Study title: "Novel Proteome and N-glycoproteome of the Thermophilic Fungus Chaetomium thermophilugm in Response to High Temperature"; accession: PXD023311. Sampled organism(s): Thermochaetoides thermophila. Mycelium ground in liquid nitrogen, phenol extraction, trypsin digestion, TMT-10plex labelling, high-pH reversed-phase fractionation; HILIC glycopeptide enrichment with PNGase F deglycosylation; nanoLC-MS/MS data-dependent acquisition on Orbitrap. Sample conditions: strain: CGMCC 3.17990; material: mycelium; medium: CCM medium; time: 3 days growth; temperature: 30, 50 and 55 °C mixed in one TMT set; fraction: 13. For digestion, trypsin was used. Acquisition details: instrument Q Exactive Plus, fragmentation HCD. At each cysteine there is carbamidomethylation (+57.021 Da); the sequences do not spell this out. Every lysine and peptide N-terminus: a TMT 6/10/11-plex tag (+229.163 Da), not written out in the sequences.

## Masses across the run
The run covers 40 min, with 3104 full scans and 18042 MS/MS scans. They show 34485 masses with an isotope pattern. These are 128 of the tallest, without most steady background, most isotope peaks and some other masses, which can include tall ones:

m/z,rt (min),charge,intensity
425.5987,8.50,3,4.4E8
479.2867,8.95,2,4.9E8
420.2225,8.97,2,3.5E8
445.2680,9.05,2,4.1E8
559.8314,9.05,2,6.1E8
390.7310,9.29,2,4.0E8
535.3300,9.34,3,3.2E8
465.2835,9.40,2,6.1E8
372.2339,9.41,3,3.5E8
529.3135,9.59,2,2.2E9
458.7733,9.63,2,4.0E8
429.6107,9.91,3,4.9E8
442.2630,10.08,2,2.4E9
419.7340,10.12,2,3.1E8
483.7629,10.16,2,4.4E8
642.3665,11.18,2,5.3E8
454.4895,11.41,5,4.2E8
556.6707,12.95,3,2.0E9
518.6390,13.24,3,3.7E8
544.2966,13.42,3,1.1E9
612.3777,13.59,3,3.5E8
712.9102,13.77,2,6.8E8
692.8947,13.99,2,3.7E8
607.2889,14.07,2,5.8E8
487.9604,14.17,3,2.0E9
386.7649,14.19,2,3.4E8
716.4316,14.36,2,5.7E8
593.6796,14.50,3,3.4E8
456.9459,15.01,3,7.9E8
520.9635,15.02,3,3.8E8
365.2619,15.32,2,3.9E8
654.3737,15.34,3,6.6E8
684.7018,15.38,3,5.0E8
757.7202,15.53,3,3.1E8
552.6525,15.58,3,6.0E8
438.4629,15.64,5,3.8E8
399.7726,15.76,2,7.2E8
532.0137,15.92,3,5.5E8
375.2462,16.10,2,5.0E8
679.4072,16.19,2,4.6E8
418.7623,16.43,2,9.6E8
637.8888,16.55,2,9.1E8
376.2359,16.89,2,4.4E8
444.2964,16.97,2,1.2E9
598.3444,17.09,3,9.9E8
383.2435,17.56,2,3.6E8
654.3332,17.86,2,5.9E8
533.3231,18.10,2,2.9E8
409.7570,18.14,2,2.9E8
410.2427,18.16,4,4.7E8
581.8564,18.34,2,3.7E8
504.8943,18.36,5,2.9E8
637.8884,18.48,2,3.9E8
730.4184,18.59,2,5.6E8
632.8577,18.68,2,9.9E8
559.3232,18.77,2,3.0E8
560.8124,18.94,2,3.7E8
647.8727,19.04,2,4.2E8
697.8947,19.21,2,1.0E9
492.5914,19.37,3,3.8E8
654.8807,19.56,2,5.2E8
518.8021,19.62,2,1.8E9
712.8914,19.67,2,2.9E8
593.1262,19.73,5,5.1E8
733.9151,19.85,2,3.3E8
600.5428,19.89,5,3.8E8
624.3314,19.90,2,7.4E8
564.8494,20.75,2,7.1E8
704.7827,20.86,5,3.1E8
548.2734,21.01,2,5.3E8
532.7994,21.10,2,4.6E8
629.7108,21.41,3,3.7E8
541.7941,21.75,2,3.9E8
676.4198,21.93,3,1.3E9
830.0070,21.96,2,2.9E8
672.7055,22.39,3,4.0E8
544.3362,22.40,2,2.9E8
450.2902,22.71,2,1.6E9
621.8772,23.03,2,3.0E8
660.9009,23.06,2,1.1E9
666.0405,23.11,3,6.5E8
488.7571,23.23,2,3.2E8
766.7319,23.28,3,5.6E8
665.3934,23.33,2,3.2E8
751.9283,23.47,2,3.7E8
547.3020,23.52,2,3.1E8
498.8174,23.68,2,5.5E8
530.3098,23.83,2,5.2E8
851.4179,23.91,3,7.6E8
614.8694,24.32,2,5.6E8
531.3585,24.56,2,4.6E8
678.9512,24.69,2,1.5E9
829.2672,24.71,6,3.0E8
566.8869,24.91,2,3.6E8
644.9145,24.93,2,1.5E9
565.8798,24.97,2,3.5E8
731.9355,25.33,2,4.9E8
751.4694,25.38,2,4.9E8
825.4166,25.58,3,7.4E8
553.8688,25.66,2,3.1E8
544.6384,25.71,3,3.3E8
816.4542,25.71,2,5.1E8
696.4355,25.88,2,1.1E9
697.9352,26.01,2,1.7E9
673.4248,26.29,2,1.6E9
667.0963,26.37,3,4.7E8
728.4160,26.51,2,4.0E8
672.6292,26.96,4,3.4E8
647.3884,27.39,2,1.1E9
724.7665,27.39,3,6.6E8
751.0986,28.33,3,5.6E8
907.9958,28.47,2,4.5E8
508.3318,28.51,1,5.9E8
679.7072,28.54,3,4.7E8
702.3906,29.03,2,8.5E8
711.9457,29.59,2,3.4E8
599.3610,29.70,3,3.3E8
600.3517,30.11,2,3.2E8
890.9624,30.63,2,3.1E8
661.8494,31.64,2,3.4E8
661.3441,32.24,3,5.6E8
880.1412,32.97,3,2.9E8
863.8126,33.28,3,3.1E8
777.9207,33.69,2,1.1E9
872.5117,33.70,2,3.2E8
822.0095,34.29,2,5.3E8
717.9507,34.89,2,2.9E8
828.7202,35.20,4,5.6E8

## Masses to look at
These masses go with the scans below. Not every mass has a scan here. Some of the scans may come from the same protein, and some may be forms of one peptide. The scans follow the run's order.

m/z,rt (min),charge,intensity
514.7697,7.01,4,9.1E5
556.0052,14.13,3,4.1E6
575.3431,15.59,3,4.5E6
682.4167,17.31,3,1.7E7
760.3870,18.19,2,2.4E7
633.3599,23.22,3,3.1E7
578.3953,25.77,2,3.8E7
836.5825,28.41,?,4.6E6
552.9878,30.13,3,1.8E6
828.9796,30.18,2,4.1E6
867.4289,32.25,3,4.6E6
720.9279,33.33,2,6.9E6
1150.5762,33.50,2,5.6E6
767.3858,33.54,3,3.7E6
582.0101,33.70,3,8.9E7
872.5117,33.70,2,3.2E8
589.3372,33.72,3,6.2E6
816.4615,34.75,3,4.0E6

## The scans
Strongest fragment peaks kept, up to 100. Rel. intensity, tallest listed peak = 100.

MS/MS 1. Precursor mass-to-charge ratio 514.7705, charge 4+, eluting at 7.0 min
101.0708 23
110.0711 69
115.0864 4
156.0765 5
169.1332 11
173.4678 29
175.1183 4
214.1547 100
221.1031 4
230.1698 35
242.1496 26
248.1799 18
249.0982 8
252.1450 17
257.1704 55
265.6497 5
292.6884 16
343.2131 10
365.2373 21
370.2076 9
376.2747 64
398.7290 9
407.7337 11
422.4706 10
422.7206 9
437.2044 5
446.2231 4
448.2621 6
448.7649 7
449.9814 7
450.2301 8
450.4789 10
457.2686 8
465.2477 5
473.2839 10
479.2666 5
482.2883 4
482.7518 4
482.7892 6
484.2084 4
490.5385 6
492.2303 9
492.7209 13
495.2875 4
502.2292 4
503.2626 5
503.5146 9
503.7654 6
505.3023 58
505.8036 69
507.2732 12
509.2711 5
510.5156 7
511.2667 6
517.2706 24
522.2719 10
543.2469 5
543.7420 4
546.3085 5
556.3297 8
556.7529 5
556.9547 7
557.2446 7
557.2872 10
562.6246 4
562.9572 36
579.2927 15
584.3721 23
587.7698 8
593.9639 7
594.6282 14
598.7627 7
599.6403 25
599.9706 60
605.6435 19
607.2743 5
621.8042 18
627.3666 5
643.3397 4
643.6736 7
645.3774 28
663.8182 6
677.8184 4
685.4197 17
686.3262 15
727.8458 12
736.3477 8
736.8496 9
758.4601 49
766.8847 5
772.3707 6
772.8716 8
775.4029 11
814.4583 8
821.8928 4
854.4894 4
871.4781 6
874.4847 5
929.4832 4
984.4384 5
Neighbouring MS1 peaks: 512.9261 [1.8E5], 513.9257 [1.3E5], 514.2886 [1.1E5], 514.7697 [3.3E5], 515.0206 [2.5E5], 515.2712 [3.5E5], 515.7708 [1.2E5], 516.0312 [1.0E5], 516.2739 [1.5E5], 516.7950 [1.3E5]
Best hit: no peptide assigned

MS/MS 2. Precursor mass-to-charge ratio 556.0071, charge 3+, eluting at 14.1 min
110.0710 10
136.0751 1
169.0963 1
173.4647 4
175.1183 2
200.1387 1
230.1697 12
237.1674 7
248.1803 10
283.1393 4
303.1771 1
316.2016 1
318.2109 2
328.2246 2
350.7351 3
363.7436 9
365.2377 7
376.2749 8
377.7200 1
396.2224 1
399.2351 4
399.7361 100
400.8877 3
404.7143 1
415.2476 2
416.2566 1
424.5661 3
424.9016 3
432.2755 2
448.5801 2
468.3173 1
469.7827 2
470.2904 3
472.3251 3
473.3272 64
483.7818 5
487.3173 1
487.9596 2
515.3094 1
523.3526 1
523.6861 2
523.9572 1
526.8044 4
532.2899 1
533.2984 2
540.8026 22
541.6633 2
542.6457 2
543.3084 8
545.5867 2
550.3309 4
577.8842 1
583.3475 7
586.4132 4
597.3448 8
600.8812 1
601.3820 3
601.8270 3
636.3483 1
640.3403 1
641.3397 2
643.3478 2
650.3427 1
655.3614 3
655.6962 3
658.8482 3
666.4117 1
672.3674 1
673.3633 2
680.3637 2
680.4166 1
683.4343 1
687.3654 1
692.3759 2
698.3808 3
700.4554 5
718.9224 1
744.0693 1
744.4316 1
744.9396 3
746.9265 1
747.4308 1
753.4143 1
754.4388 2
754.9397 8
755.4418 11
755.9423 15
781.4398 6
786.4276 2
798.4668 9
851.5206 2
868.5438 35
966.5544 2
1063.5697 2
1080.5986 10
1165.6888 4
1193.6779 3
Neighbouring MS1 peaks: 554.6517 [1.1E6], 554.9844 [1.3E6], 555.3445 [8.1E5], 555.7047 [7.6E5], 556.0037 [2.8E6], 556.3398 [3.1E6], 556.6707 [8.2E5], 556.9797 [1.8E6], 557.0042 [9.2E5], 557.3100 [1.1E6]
Best hit: TRPVDPANIPK
Match probability: 0.99
From: DNA replication licensing factor MCM6 (CTHT_0039220, G0S3X5, Chaetomium thermophilum)
Fragment ions: y1 = 376.2749, y2 = 473.3272, y2++ = 237.1674, y3 = 586.4132, y4 = 700.4554, y6 = 868.5438, b2 = 487.3173, b4 = 683.4343, b5 = 798.4668, b5++ = 399.7361, b7 = 966.5544, b7++ = 483.7818, b8 = 1080.5986, b8++ = 540.8026, b9 = 1193.6779, b9++ = 597.3448, y6-NH3 = 851.5206, b2-NH3 = 470.2904, b4-NH3 = 666.4117, b5-NH3 = 781.4398, b8-NH3 = 1063.5697, b8-NH3++ = 532.2899, a9 = 1165.6888, precursor-NH3+++ = 550.3309, int PA = 169.0963, int PAN = 283.1393, int PANI = 396.2224, intact tag = 230.1697

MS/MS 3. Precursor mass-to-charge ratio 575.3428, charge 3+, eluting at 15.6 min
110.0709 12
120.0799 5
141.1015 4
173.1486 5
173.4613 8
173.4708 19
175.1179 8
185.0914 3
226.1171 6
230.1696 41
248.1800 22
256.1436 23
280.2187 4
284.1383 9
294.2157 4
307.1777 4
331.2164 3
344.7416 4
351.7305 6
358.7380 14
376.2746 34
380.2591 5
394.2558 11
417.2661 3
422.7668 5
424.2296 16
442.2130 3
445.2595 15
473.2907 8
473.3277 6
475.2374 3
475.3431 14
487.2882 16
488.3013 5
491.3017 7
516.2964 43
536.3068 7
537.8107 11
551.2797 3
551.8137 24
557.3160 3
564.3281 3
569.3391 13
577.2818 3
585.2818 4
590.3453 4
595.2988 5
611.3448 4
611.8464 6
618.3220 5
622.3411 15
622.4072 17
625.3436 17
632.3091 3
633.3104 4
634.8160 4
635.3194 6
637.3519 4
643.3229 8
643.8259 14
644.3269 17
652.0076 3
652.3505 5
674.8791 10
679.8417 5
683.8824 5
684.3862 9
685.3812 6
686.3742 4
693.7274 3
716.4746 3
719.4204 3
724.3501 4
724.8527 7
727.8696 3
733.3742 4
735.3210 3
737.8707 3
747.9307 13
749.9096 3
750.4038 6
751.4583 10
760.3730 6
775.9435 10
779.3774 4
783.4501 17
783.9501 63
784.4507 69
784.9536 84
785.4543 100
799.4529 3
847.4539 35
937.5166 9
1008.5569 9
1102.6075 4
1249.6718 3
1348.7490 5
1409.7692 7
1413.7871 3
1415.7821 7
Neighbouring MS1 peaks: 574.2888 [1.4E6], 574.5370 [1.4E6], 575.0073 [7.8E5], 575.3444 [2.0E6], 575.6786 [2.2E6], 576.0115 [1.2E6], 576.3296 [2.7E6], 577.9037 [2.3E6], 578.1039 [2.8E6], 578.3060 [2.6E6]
Best hit: KEAGEEFVK
Match probability: 0.99
From: Short/branched chain specific acyl-CoA dehydrogenase, mitochondrial (CTHT_0037110, G0S7P9, Chaetomium thermophilum)
Fragment ions: y1 = 376.2746, y2 = 475.3431, y3 = 622.4072, y4 = 751.4583, y6 = 937.5166, y7 = 1008.5569, b1++ = 294.2157, b2 = 716.4746, b2++ = 358.7380, b3++ = 394.2558, b4++ = 422.7668, b5++ = 487.2882, b6 = 1102.6075, b6++ = 551.8137, b7 = 1249.6718, b7++ = 625.3436, b8 = 1348.7490, b8++ = 674.8791, precursor-H2O+++ = 569.3391, imm. F = 120.0799, intact tag = 230.1696

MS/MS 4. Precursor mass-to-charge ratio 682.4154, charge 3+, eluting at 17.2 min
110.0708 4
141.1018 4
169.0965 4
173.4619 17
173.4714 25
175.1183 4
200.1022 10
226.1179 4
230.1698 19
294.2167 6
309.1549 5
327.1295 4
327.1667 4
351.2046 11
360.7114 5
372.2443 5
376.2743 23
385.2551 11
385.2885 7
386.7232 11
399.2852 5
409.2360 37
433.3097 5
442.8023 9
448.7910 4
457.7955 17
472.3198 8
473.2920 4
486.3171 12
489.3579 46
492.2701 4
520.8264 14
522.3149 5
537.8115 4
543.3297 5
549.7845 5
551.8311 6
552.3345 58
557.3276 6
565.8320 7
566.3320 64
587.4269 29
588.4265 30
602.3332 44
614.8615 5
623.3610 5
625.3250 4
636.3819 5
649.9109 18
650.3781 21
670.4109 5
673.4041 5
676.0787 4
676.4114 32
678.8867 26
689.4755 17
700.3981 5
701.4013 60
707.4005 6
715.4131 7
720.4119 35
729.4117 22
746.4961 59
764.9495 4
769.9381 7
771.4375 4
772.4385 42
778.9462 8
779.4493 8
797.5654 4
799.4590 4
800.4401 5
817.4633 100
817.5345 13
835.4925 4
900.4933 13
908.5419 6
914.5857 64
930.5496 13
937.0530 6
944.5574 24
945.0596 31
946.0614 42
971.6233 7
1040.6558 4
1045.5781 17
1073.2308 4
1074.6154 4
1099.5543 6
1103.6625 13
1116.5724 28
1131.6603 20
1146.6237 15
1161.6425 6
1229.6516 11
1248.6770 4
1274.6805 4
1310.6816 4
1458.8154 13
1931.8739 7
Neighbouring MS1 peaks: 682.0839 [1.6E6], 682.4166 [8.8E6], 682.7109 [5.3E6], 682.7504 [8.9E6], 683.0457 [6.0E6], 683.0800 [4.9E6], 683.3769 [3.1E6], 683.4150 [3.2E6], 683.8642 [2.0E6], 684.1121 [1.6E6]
Best hit: KPLSSCPAGTVLK
Match probability: 0.99
From: Large ribosomal subunit protein mL54 (CTHT_0060210, G0SEZ2, Chaetomium thermophilum)
Fragment ions: y1 = 376.2743, y2 = 489.3579, y3 = 588.4265, y4 = 689.4755, y5 = 746.4961, y6 = 817.5345, y7 = 914.5857, y7++ = 457.7955, y8 = 1074.6154, y8++ = 537.8115, y9 = 1161.6425, y10 = 1248.6770, y12 = 1458.8154, b1 = 587.4269, b1++ = 294.2167, b3 = 797.5654, b3++ = 399.2852, b4++ = 442.8023, b5 = 971.6233, b5++ = 486.3171, b6 = 1131.6603, b6++ = 566.3320, b7++ = 614.8615, b8++ = 650.3781, b9++ = 678.8867, b10++ = 729.4117, b11++ = 778.9462, b12++ = 835.4925, y7-H2O++ = 448.7910, b6-H2O++ = 557.3276, b10-H2O++ = 720.4119, b11-H2O++ = 769.9381, a6 = 1103.6625, precursor-H2O+++ = 676.4114, int PA-CO = 141.1018, int PA = 169.0965, int PAG = 226.1179, int PAGT = 327.1667, intact tag = 230.1698, b11++ 13C = 779.4493
Apparently also in the isolation window: AATEVAQTDLPPTHPIR (3+), giving y1 = 175.1183, b2 = 372.2443, y3 = 385.2551, b3 = 473.2920, y4 = 522.3149, b4 = 602.3332, y5 = 623.3610, b5 = 701.4013, b6 = 772.4385, y7 = 817.4633, b7 = 900.4933, y8 = 930.5496, y9 = 1045.5781, b9 = 1116.5724, y10 = 1146.6237, b10 = 1229.6516, y11 = 1274.6805

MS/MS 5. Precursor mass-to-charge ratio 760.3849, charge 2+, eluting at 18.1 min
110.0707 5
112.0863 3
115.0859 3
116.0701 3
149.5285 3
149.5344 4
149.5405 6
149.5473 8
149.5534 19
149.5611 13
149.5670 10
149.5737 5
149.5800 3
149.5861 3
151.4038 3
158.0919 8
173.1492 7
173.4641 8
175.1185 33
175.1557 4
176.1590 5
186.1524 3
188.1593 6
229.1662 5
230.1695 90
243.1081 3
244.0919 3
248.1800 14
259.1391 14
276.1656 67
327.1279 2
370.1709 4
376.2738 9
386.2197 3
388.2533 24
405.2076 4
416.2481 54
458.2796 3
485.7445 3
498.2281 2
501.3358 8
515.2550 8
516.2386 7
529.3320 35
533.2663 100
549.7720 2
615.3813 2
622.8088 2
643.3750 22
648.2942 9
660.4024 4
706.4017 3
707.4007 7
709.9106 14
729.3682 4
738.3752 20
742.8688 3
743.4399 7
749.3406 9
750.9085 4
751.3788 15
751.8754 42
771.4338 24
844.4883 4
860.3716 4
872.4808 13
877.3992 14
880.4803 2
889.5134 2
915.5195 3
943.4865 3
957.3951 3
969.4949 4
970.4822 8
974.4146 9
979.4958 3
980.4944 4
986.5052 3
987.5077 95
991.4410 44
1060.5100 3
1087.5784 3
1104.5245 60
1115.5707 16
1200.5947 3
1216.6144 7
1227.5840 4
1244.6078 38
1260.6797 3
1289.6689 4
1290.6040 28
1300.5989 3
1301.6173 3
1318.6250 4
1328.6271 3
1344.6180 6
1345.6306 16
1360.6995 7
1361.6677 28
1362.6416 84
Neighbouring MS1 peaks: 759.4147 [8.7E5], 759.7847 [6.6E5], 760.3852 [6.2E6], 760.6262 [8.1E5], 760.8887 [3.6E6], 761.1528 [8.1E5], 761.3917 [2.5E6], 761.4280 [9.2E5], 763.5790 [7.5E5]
Best hit: WLNQTDQETR
Match probability: 0.99
From: Importin-95 (CTHT_0012280, G0S143, Chaetomium thermophilum)
Fragment ions: y1 = 175.1185, y2 = 276.1656, y3 = 405.2076, y4 = 533.2663, y5 = 648.2942, y6 = 749.3406, y7 = 877.3992, y8 = 991.4410, y9 = 1104.5245, b1 = 416.2481, b2 = 529.3320, b3 = 643.3750, b4 = 771.4338, b5 = 872.4808, b6 = 987.5077, b7 = 1115.5707, b8 = 1244.6078, y1-NH3 = 158.0919, y2-NH3 = 259.1391, y4-H2O = 515.2550, y4-NH3 = 516.2386, y7-NH3 = 860.3716, y8-NH3 = 974.4146, b6-H2O = 969.4949, b6-NH3 = 970.4822, b8-NH3 = 1227.5840, b9-NH3 = 1328.6271, a1 = 388.2533, a2 = 501.3358, a3 = 615.3813, a4 = 743.4399, a5 = 844.4883, a8 = 1216.6144, precursor-H2O++ = 751.3788, precursor-NH3++ = 751.8754, int NQ = 243.1081, int DQ = 244.0919, imm. R-NH3 = 112.0863, intact tag = 230.1695

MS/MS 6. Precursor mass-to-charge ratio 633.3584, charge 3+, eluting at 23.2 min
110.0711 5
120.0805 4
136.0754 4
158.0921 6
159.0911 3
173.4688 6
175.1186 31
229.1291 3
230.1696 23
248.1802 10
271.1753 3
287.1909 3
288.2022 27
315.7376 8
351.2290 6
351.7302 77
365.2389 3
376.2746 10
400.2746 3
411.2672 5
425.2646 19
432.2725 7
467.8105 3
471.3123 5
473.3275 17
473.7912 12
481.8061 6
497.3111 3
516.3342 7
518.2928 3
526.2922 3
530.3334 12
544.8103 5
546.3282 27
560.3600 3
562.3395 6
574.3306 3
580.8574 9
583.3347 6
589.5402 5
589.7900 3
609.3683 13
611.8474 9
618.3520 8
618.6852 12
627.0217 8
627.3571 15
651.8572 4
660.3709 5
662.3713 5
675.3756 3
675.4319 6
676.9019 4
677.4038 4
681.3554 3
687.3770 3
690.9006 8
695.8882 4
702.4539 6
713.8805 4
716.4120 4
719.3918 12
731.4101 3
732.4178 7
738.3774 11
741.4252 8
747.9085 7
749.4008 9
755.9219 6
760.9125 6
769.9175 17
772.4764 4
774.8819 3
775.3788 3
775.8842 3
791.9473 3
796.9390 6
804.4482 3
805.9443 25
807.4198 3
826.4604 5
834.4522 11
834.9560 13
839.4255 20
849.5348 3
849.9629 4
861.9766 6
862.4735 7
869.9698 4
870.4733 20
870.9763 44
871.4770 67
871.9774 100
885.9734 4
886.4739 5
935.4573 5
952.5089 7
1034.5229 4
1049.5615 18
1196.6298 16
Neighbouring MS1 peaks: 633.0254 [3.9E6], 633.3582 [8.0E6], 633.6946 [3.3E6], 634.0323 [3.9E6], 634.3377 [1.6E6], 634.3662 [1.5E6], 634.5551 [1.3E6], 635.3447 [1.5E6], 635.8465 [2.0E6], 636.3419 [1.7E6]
Best hit: KDFPLTGYTEIR
Match probability: 0.90
From: NADH-ubiquinone oxidoreductase 30.4 kDa subunit-like protein (CTHT_0043400, G0S8U1, Chaetomium thermophilum)
Fragment ions: y1 = 175.1186, y2 = 288.2022, y4 = 518.2928, y5 = 681.3554, y6 = 738.3774, y7 = 839.4255, y8 = 952.5089, y9 = 1049.5615, y10 = 1196.6298, b2 = 702.4539, b2++ = 351.7302, b3++ = 425.2646, b4++ = 473.7912, b5++ = 530.3334, b6++ = 580.8574, b7++ = 609.3683, b8++ = 690.9006, b9++ = 741.4252, b10++ = 805.9443, y1-NH3 = 158.0921, y2-NH3 = 271.1753, b9-H2O++ = 732.4178, b10-H2O++ = 796.9390, precursor-H2O+++ = 627.3571, imm. F = 120.0805, imm. Y = 136.0754, intact tag = 230.1696

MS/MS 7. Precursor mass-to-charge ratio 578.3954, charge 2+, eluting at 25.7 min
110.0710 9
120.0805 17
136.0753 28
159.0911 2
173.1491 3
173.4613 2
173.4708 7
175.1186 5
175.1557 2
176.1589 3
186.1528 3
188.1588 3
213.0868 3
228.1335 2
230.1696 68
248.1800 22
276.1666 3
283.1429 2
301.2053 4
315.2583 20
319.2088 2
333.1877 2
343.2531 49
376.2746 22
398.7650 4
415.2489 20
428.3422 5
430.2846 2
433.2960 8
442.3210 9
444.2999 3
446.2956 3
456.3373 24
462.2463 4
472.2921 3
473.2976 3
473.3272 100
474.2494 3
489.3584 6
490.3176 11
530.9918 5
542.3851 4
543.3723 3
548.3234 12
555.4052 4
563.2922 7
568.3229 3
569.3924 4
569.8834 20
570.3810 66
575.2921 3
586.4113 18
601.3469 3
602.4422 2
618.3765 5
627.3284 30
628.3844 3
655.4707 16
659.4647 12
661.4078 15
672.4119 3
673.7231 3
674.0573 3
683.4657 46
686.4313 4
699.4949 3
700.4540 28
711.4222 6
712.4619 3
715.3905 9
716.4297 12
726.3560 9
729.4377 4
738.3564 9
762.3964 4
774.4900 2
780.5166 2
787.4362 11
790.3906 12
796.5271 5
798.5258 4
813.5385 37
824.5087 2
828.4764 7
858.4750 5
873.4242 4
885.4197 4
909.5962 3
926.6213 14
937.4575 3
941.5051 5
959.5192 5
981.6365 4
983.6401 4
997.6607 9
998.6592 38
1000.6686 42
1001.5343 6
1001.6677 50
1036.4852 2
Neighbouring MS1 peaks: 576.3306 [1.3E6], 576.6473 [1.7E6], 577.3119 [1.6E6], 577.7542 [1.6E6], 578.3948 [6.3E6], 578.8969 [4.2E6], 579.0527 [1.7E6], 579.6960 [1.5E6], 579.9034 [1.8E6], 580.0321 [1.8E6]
Best hit: unidentified

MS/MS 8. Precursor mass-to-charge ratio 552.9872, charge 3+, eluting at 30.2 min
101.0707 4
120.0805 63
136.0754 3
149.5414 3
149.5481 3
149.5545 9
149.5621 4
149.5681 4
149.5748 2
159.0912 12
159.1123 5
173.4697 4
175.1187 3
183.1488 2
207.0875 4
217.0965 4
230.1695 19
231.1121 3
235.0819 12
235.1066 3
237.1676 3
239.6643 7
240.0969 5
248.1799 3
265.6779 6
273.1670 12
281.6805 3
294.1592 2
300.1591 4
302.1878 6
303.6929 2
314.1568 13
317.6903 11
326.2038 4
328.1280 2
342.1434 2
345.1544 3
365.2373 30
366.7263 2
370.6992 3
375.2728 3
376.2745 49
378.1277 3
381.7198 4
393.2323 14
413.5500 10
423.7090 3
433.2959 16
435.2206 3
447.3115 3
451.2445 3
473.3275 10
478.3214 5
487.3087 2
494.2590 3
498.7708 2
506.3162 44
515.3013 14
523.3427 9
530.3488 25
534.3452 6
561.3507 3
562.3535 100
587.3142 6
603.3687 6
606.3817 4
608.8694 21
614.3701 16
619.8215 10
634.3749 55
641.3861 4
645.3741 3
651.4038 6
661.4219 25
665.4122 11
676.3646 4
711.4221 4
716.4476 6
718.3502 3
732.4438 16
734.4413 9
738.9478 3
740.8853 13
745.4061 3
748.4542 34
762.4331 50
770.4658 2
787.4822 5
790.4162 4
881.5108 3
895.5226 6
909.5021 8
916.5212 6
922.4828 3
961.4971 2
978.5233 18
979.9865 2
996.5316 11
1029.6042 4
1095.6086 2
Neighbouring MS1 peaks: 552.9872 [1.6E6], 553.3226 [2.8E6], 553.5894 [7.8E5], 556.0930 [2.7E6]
Best hit: YIQQFSVWK
Match probability: 0.99
From: NADH-ubiquinone oxidoreductase 30.4 kDa subunit-like protein (CTHT_0043400, G0S8U1, Chaetomium thermophilum)
Fragment ions: y1 = 376.2745, y2 = 562.3535, y2++ = 281.6805, y3 = 661.4219, y4 = 748.4542, y5 = 895.5226, b1 = 393.2323, b2 = 506.3162, b3 = 634.3749, b4 = 762.4331, b5 = 909.5021, b6 = 996.5316, b7 = 1095.6086, y2-NH3++ = 273.1670, b4-NH3 = 745.4061, b6-H2O = 978.5233, a1 = 365.2373, a2 = 478.3214, a3 = 606.3817, a4 = 734.4413, a5 = 881.5108, int FS-H2O = 217.0965, int FS = 235.1066, imm. Q = 101.0707, imm. F = 120.0805, imm. Y = 136.0754, imm. W = 159.0912, intact tag = 230.1695

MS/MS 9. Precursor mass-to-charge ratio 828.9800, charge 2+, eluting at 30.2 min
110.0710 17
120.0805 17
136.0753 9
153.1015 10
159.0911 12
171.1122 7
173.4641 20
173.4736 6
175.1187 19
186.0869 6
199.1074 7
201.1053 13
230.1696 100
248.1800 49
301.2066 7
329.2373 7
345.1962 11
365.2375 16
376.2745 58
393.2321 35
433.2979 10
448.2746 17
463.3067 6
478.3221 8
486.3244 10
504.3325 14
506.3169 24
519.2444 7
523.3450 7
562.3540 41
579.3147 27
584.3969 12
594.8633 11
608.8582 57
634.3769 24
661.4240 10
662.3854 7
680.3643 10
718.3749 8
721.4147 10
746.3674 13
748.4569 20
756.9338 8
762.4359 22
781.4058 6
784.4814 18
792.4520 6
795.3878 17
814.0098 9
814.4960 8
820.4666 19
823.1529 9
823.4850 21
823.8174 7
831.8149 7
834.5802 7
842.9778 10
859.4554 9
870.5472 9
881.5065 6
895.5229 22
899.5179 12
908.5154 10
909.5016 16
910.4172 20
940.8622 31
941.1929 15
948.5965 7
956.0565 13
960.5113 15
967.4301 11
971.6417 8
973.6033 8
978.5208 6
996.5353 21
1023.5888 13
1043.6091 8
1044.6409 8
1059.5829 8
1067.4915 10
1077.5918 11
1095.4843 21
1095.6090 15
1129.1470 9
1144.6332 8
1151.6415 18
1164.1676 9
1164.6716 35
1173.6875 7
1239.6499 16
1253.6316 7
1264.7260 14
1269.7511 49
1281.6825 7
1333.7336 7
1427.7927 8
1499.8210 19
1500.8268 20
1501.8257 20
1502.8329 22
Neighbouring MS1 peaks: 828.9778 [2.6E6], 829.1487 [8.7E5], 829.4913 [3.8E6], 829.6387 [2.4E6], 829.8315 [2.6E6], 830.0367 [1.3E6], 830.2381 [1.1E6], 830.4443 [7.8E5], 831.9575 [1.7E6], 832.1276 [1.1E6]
The same neutral mass as scan 8, at another charge and at about the same time. Recurring here: scan 8's b5, b6, b7, y1, y2, y3, y4 and y5.
Best hit: YIQQFSVWK
Match probability: 0.99
From: NADH-ubiquinone oxidoreductase 30.4 kDa subunit-like protein (CTHT_0043400, G0S8U1, Chaetomium thermophilum)
Fragment ions: y1 = 376.2745, y2 = 562.3540, y3 = 661.4240, y4 = 748.4569, y5 = 895.5229, y6 = 1023.5888, y7 = 1151.6415, y8 = 1264.7260, b1 = 393.2321, b2 = 506.3169, b3 = 634.3769, b4 = 762.4359, b5 = 909.5016, b6 = 996.5353, b7 = 1095.6090, b8 = 1281.6825, b6-H2O = 978.5208, b7-H2O = 1077.5918, a1 = 365.2375, a2 = 478.3221, a5 = 881.5065, precursor-NH3++ = 820.4666, imm. F = 120.0805, imm. Y = 136.0753, imm. W = 159.0911, intact tag = 230.1696

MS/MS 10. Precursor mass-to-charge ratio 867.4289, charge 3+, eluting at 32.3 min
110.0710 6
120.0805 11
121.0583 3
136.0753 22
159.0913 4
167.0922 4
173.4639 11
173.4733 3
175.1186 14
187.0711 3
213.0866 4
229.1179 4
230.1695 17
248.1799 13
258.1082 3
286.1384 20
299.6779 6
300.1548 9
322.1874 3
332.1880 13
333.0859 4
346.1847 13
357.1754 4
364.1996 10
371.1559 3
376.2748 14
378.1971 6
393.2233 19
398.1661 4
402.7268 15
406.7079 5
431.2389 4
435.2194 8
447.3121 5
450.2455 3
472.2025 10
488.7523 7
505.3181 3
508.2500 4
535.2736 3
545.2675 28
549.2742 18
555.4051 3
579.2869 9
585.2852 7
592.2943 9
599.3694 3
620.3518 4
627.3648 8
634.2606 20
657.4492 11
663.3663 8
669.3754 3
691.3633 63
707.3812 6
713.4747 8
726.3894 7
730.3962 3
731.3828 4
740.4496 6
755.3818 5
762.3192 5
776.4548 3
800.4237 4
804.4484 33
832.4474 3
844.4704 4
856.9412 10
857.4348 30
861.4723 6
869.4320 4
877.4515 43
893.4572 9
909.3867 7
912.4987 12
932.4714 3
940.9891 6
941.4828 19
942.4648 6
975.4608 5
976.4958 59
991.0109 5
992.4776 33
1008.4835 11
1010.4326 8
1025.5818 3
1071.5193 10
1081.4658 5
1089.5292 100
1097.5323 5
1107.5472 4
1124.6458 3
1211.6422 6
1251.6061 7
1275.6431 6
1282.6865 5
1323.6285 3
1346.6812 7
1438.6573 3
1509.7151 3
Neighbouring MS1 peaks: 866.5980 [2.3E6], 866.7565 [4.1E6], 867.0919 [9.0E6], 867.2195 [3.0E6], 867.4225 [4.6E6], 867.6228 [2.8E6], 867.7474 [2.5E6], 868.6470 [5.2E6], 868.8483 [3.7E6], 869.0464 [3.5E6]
Best hit: ASM(+15.99)GVIGDLADAYPN(+0.98)GQLADAFR isolated at M+2
Match probability: 0.90
From: Importin-95 (CTHT_0012280, G0S143, Chaetomium thermophilum)
Fragment ions: y1 = 175.1186, y2 = 322.1874, y3 = 393.2233, y4 = 508.2500, y5 = 579.2869, y8 = 877.4515, y9 = 992.4776, y10 = 1089.5292, y10++ = 545.2675, y12 = 1323.6285, y13 = 1438.6573, b3 = 535.2736, b4 = 592.2943, b5 = 691.3633, b6 = 804.4484, b7 = 861.4723, b8 = 976.4958, b11 = 1275.6431, b12 = 1346.6812, y10-H2O = 1071.5193, b5-CH4SO = 627.3648, b6-CH4SO = 740.4496, b8-CH4SO = 912.4987, b9-CH4SO = 1025.5818, b11-CH4SO = 1211.6422, b12-CH4SO = 1282.6865, a5 = 663.3663, a6 = 776.4548, int AD = 187.0711, int PN(+0.98) = 213.0866, int DL = 229.1179, int ADA = 258.1082, int IGD = 286.1384, int DLA = 300.1548, int GDLA = 357.1754, int PN(+0.98)GQ = 398.1661, imm. F = 120.0805, imm. Y = 136.0753, intact tag = 230.1695

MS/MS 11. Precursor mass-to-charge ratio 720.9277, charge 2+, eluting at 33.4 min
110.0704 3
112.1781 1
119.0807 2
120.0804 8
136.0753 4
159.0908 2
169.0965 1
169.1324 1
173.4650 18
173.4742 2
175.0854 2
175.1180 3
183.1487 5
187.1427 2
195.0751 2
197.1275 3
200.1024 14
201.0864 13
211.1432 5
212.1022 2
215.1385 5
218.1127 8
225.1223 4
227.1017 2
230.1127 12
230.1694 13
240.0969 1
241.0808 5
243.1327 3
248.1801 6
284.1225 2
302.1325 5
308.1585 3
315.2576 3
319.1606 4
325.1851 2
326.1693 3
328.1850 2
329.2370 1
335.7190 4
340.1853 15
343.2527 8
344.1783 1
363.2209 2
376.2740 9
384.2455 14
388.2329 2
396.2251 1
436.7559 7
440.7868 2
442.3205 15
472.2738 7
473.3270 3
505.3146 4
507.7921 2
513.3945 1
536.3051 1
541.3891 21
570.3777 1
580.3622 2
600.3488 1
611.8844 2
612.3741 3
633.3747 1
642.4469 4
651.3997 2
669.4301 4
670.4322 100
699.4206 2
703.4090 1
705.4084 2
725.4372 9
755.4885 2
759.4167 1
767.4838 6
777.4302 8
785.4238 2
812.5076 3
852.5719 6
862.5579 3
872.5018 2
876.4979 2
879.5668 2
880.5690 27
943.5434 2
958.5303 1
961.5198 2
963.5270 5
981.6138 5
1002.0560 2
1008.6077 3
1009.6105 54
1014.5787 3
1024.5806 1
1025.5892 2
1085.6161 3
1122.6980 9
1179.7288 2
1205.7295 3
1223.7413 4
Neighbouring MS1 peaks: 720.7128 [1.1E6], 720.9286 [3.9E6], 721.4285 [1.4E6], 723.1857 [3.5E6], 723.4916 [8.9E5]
Best hit: IVVEPLELTQA
Match probability: 0.99
From: NADH-ubiquinone oxidoreductase 30.4 kDa subunit-like protein (CTHT_0043400, G0S8U1, Chaetomium thermophilum)
Fragment ions: y2 = 218.1127, y3 = 319.1606, b1 = 343.2527, b2 = 442.3205, b3 = 541.3891, b4 = 670.4322, b5 = 767.4838, b6 = 880.5690, b7 = 1009.6105, b8 = 1122.6980, b9 = 1223.7413, y2-H2O = 200.1024, y2-NH3 = 201.0864, y3-NH3 = 302.1325, b6-H2O = 862.5579, b9-H2O = 1205.7295, a1 = 315.2576, a3 = 513.3945, a6 = 852.5719, a7 = 981.6138, int PL-CO = 183.1487, int LT-CO = 187.1427, int LT-H2O = 197.1275, int PL = 211.1432, int TQ-H2O = 212.1022, int LT = 215.1385, int LE-H2O = 225.1223, int EP = 227.1017, int TQ = 230.1127, int LE = 243.1327, int VEP-H2O = 308.1585, int VEP = 326.1693, int VVE = 328.1850, int EPL = 340.1853, int ELT = 344.1783, intact tag = 230.1694

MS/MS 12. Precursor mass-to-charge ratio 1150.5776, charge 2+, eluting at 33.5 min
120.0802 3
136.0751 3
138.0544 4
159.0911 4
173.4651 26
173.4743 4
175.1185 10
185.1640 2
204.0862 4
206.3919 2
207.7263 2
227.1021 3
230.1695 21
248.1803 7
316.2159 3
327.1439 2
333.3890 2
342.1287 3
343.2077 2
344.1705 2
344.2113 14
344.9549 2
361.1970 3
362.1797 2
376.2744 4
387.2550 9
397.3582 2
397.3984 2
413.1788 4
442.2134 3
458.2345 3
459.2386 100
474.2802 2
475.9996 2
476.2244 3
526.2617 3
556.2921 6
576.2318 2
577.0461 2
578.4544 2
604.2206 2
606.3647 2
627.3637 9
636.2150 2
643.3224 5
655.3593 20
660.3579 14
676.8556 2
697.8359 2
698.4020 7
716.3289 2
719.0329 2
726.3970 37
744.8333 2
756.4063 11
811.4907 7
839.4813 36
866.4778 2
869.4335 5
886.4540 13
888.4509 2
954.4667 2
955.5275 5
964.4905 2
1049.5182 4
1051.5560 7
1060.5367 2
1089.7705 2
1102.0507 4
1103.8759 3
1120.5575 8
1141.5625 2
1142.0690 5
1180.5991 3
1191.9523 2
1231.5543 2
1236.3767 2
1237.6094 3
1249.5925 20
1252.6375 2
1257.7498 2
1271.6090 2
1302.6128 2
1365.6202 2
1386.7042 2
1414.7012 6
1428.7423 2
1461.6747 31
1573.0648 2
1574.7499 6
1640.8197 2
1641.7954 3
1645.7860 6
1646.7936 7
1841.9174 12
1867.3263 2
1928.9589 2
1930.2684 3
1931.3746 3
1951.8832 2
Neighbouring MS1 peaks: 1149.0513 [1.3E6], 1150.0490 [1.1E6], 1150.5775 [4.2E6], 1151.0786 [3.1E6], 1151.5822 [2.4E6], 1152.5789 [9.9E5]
Best hit: NDPVALPDEAYPEWLWR
Match probability: 0.99
From: Large ribosomal subunit protein mL54 (CTHT_0060210, G0SEZ2, Chaetomium thermophilum)
Fragment ions: y1 = 175.1185, y2 = 361.1970, y3 = 474.2802, y4 = 660.3579, y6 = 886.4540, y7 = 1049.5182, y8 = 1120.5575, y9 = 1249.5925, y11 = 1461.6747, y12 = 1574.7499, y13 = 1645.7860, y15 = 1841.9174, b1 = 344.2113, b2 = 459.2386, b3 = 556.2921, b4 = 655.3593, b5 = 726.3970, b6 = 839.4813, b8 = 1051.5560, b9 = 1180.5991, b11 = 1414.7012, y2-NH3 = 344.1705, y6-NH3 = 869.4335, b2-NH3 = 442.2134, a1 = 316.2159, a4 = 627.3637, a5 = 698.4020, a6 = 811.4907, a11 = 1386.7042, precursor-H2O++ = 1141.5625, precursor-NH3++ = 1142.0690, int PE = 227.1021, int PDE = 342.1287, int PEW = 413.1788, int PEWL = 526.2617, int PDEAY = 576.2318, imm. Y = 136.0751, imm. W = 159.0911, intact tag = 230.1695, y13 13C = 1646.7936

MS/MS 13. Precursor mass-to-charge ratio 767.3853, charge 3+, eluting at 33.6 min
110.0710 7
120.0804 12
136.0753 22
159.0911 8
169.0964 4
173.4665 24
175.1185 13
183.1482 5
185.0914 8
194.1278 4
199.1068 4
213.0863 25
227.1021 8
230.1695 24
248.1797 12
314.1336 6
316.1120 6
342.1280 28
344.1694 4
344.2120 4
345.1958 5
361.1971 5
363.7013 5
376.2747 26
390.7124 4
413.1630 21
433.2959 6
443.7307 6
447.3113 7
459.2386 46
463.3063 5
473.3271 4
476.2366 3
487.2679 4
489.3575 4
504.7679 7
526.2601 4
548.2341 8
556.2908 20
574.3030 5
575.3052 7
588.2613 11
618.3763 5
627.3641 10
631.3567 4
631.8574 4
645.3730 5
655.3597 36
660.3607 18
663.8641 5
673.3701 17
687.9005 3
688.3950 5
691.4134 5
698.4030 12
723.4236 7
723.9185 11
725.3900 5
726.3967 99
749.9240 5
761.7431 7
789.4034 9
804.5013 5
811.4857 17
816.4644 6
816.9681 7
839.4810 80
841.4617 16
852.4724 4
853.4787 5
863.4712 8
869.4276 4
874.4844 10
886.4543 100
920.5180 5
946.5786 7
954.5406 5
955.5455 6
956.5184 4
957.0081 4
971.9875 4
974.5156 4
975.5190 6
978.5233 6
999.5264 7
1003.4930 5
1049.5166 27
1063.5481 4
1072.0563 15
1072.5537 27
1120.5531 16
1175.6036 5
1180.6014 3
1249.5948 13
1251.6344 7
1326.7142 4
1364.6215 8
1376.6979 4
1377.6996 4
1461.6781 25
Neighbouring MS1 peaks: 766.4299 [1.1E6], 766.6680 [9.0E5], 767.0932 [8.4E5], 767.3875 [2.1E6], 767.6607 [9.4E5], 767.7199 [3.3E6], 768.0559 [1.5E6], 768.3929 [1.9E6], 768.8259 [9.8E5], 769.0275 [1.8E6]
Same neutral mass as scan 12, at another charge and at about the same time. The peaks in common include scan 12's y1, y2, y4, y6, y7, y8, y9 and y11.
Best hit: NDPVALPDEAYPEWLWR
Match probability: 0.99
From: Large ribosomal subunit protein mL54 (CTHT_0060210, G0SEZ2, Chaetomium thermophilum)
Fragment ions: y1 = 175.1185, y2 = 361.1971, y4 = 660.3607, y5 = 789.4034, y6 = 886.4543, y6++ = 443.7307, y7 = 1049.5166, y8 = 1120.5531, y9 = 1249.5948, y10 = 1364.6215, y11 = 1461.6781, b1 = 344.2120, b2 = 459.2386, b3 = 556.2908, b4 = 655.3597, b5 = 726.3967, b6 = 839.4810, b9 = 1180.6014, b10 = 1251.6344, y2-NH3 = 344.1694, y6-NH3 = 869.4276, a4 = 627.3641, a5 = 698.4030, a6 = 811.4857, int DP-CO = 185.0914, int PE-CO = 199.1068, int DP = 213.0863, int PE = 227.1021, int DEA = 316.1120, int PDE = 342.1280, int PDEA = 413.1630, imm. Y = 136.0753, imm. W = 159.0911, intact tag = 230.1695

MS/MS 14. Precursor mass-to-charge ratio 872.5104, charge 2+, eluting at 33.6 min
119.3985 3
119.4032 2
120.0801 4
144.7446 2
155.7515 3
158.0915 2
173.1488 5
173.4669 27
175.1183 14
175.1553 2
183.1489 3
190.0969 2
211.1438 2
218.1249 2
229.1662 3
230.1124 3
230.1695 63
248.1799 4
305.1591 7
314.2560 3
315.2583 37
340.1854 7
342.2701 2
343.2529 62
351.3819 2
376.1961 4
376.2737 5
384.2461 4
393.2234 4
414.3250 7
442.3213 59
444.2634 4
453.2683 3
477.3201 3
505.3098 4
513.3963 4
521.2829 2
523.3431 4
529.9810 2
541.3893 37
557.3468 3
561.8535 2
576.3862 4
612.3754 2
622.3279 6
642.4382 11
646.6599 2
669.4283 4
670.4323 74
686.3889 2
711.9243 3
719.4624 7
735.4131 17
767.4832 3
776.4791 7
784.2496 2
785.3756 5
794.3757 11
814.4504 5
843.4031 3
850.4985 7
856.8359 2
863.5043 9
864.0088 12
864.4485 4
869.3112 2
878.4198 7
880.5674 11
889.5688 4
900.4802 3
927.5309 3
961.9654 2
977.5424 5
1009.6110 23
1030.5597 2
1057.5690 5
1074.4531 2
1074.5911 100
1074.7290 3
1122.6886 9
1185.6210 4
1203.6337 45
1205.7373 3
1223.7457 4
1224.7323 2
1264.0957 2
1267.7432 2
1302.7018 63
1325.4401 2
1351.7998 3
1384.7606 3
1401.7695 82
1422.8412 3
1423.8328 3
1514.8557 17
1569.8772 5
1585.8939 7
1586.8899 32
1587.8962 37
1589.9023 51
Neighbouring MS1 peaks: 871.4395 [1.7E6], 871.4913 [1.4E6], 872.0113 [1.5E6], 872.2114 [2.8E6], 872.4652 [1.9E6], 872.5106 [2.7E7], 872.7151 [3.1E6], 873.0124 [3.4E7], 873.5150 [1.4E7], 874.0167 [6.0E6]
Relative to scan 11, the neutral mass is about 303.17 Da heavier. The peaks in common include scan 11's b2, b3, b4, b5, b6, b7, b8 and b9. Shifted by that mass: scan 11's y2 to 521.2829 (y4 here), y3 to 622.3279 (y5 here).
Best hit: IVVEPLELTQAFR
Match probability: 0.99
From: NADH-ubiquinone oxidoreductase 30.4 kDa subunit-like protein (CTHT_0043400, G0S8U1, Chaetomium thermophilum)
Fragment ions: y1 = 175.1183, y3 = 393.2234, y4 = 521.2829, y5 = 622.3279, y6 = 735.4131, y7 = 864.4485, y8 = 977.5424, y9 = 1074.5911, y10 = 1203.6337, y11 = 1302.7018, y12 = 1401.7695, b1 = 343.2529, b2 = 442.3213, b3 = 541.3893, b4 = 670.4323, b5 = 767.4832, b6 = 880.5674, b7 = 1009.6110, b8 = 1122.6886, b9 = 1223.7457, b10 = 1351.7998, b11 = 1422.8412, y1-NH3 = 158.0915, y2-NH3 = 305.1591, y3-NH3 = 376.1961, y9-NH3 = 1057.5690, y10-H2O = 1185.6210, b9-H2O = 1205.7373, a1 = 315.2583, a2 = 414.3250, a3 = 513.3963, a4 = 642.4382, precursor-H2O++ = 863.5043, int PL-CO = 183.1489, int PL = 211.1438, int TQ = 230.1124, int EPL = 340.1854, int PLEL = 453.2683, imm. F = 120.0801, intact tag = 230.1695, precursor-H2O++ 13C = 864.0088, b11 13C = 1423.8328

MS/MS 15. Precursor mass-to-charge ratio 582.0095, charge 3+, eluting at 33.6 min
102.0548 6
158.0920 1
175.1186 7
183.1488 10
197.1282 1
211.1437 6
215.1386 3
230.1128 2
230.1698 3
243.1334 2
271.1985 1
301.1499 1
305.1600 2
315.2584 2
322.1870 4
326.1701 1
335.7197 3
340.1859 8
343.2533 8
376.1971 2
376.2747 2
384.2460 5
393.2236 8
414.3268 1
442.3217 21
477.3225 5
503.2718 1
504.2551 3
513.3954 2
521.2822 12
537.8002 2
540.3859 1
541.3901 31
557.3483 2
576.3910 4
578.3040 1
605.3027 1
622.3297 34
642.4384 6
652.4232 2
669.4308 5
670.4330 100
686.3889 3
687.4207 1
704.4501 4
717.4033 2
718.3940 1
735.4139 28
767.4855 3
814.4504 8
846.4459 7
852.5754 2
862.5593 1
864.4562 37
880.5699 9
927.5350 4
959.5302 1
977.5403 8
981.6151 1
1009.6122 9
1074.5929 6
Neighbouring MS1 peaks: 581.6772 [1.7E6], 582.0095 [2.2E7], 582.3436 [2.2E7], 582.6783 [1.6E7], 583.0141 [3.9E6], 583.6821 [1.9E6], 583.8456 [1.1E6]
The same neutral mass as scan 14, in a different charge state and at about the same time. The peaks in common include that scan's y1, y3, y4, y5, y6, y7, y8 and y9.
Best hit: IVVEPLELTQAFR
Match probability: 0.99
From: NADH-ubiquinone oxidoreductase 30.4 kDa subunit-like protein (CTHT_0043400, G0S8U1, Chaetomium thermophilum)
Fragment ions: y1 = 175.1186, y2 = 322.1870, y3 = 393.2236, y4 = 521.2822, y5 = 622.3297, y6 = 735.4139, y7 = 864.4562, y8 = 977.5403, y9 = 1074.5929, y9++ = 537.8002, b1 = 343.2533, b2 = 442.3217, b3 = 541.3901, b4 = 670.4330, b5 = 767.4855, b6 = 880.5699, b7 = 1009.6122, y1-NH3 = 158.0920, y2-NH3 = 305.1600, y3-NH3 = 376.1971, y4-H2O = 503.2718, y4-NH3 = 504.2551, y5-NH3 = 605.3027, y6-H2O = 717.4033, y6-NH3 = 718.3940, y7-H2O = 846.4459, y8-H2O = 959.5302, b4-H2O = 652.4232, b6-H2O = 862.5593, a1 = 315.2584, a2 = 414.3268, a3 = 513.3954, a4 = 642.4384, a6 = 852.5754, a7 = 981.6151, int PL-CO = 183.1488, int LT-H2O = 197.1282, int PL = 211.1437, int LT = 215.1386, int TQ = 230.1128, int LE = 243.1334, int TQA = 301.1499, int VEP = 326.1701, int EPL = 340.1859, imm. E = 102.0548, intact tag = 230.1698

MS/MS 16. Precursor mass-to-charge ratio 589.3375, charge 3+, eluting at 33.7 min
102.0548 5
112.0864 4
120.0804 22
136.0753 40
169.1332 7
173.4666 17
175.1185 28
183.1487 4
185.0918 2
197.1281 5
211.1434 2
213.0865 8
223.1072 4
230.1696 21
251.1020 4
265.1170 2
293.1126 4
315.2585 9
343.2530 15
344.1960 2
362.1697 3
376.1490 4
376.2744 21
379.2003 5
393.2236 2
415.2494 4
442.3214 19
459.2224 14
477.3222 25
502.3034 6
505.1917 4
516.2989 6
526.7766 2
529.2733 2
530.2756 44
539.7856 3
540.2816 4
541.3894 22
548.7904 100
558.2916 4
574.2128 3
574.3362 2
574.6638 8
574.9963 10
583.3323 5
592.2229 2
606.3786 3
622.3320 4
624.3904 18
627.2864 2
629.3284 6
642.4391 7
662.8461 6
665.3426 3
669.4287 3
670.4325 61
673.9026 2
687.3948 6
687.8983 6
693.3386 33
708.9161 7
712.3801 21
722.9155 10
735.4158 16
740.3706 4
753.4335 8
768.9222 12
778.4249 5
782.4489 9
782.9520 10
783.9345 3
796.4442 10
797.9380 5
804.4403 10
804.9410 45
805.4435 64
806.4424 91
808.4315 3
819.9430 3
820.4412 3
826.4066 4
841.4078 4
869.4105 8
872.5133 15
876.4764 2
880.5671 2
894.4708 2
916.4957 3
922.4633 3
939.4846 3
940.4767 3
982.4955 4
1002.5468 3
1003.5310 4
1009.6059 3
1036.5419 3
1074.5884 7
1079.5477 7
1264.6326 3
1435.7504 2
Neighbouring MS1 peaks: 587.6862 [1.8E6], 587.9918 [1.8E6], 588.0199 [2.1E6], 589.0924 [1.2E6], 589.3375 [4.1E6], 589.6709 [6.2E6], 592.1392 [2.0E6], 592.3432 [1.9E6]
Relative to scan 15, this peptide measures about 21.98 Da heavier. Recurring here: that scan's b2, b3, b4, b6, y1, y3, y5 and y6. Shifted by that mass, divided by the ion's charge: scan 15's y9++ to 548.7904.
Best hit: IVVEPLELTQAFR and a sodium ion in place of a proton (+21.982 Da), position not fixed by the fragments
Match probability: 0.90
From: NADH-ubiquinone oxidoreductase 30.4 kDa subunit-like protein (CTHT_0043400, G0S8U1, Chaetomium thermophilum)
Fragment ions: y1 = 175.1185, y3 = 393.2236, y5 = 622.3320, y6 = 735.4158, y9++ = 548.7904, y11++ = 662.8461, y12++ = 712.3801, b1 = 343.2530, b2 = 442.3214, b3 = 541.3894, b4 = 670.4325, b6 = 880.5671, y7-NH3 = 869.4105, y8-NH3 = 982.4955, y9-NH3 = 1079.5477, y9-H2O++ = 539.7856, y9-NH3++ = 540.2816, a1 = 315.2585, a4 = 642.4391, precursor-H2O+++ = 583.3323, int PLE(+21.98) = 362.1697, imm. E = 102.0548, imm. R-NH3 = 112.0864, imm. F = 120.0804, intact tag = 230.1696

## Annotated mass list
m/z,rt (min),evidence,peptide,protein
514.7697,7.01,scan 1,unknown,-
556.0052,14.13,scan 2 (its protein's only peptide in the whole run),TRPVDPANIPK,DNA replication licensing factor MCM6 (G0S3X5) (rests on one peptide)
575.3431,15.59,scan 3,KEAGEEFVK,"Short/branched chain specific acyl-CoA dehydrogenase, mitochondrial (G0S7P9)"
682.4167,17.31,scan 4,KPLSSCPAGTVLK,Large ribosomal subunit protein mL54 (G0SEZ2)
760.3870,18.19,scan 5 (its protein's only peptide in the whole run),WLNQTDQETR,Importin-95 (G0S143) (rests on one peptide)
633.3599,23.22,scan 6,KDFPLTGYTEIR,NADH-ubiquinone oxidoreductase 30.4 kDa subunit-like protein (G0S8U1)
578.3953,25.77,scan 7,unknown,-
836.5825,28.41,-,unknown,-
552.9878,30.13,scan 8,YIQQFSVWK,NADH-ubiquinone oxidoreductase 30.4 kDa subunit-like protein (G0S8U1)
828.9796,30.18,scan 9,YIQQFSVWK,NADH-ubiquinone oxidoreductase 30.4 kDa subunit-like protein (G0S8U1)
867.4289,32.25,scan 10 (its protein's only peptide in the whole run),ASM(+15.99)GVIGDLADAYPN(+0.98)GQLADAFR isolated at M+2,Importin-95 (G0S143) (rests on one peptide)
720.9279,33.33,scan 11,IVVEPLELTQA,NADH-ubiquinone oxidoreductase 30.4 kDa subunit-like protein (G0S8U1)
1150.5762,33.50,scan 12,NDPVALPDEAYPEWLWR,Large ribosomal subunit protein mL54 (G0SEZ2)
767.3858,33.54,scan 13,NDPVALPDEAYPEWLWR,Large ribosomal subunit protein mL54 (G0SEZ2)
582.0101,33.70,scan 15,IVVEPLELTQAFR,NADH-ubiquinone oxidoreductase 30.4 kDa subunit-like protein (G0S8U1)
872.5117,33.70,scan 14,IVVEPLELTQAFR,NADH-ubiquinone oxidoreductase 30.4 kDa subunit-like protein (G0S8U1)
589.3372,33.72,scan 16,IVVEPLELTQAFR with a sodium ion in place of a proton (+21.982 Da); the site is not settled,NADH-ubiquinone oxidoreductase 30.4 kDa subunit-like protein (G0S8U1)
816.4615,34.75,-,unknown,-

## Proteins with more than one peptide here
- Scans 4, 12 and 13: 2 peptides of Large ribosomal subunit protein mL54 (CTHT_0060210, G0SEZ2, Chaetomium thermophilum). These scans cover residues 87-99 and 108-124 of its 230 residues.
- Scans 5 and 10: 2 peptides of Importin-95 (CTHT_0012280, G0S143, Chaetomium thermophilum). These scans cover residues 84-93 and 809-831 of its 877 residues.
- Scans 6, 8, 9, 11, 14, 15 and 16: 4 peptides of NADH-ubiquinone oxidoreductase 30.4 kDa subunit-like protein (CTHT_0043400, G0S8U1, Chaetomium thermophilum). These scans cover residues 97-105, 224-235 and 243-255 of its 293 residues.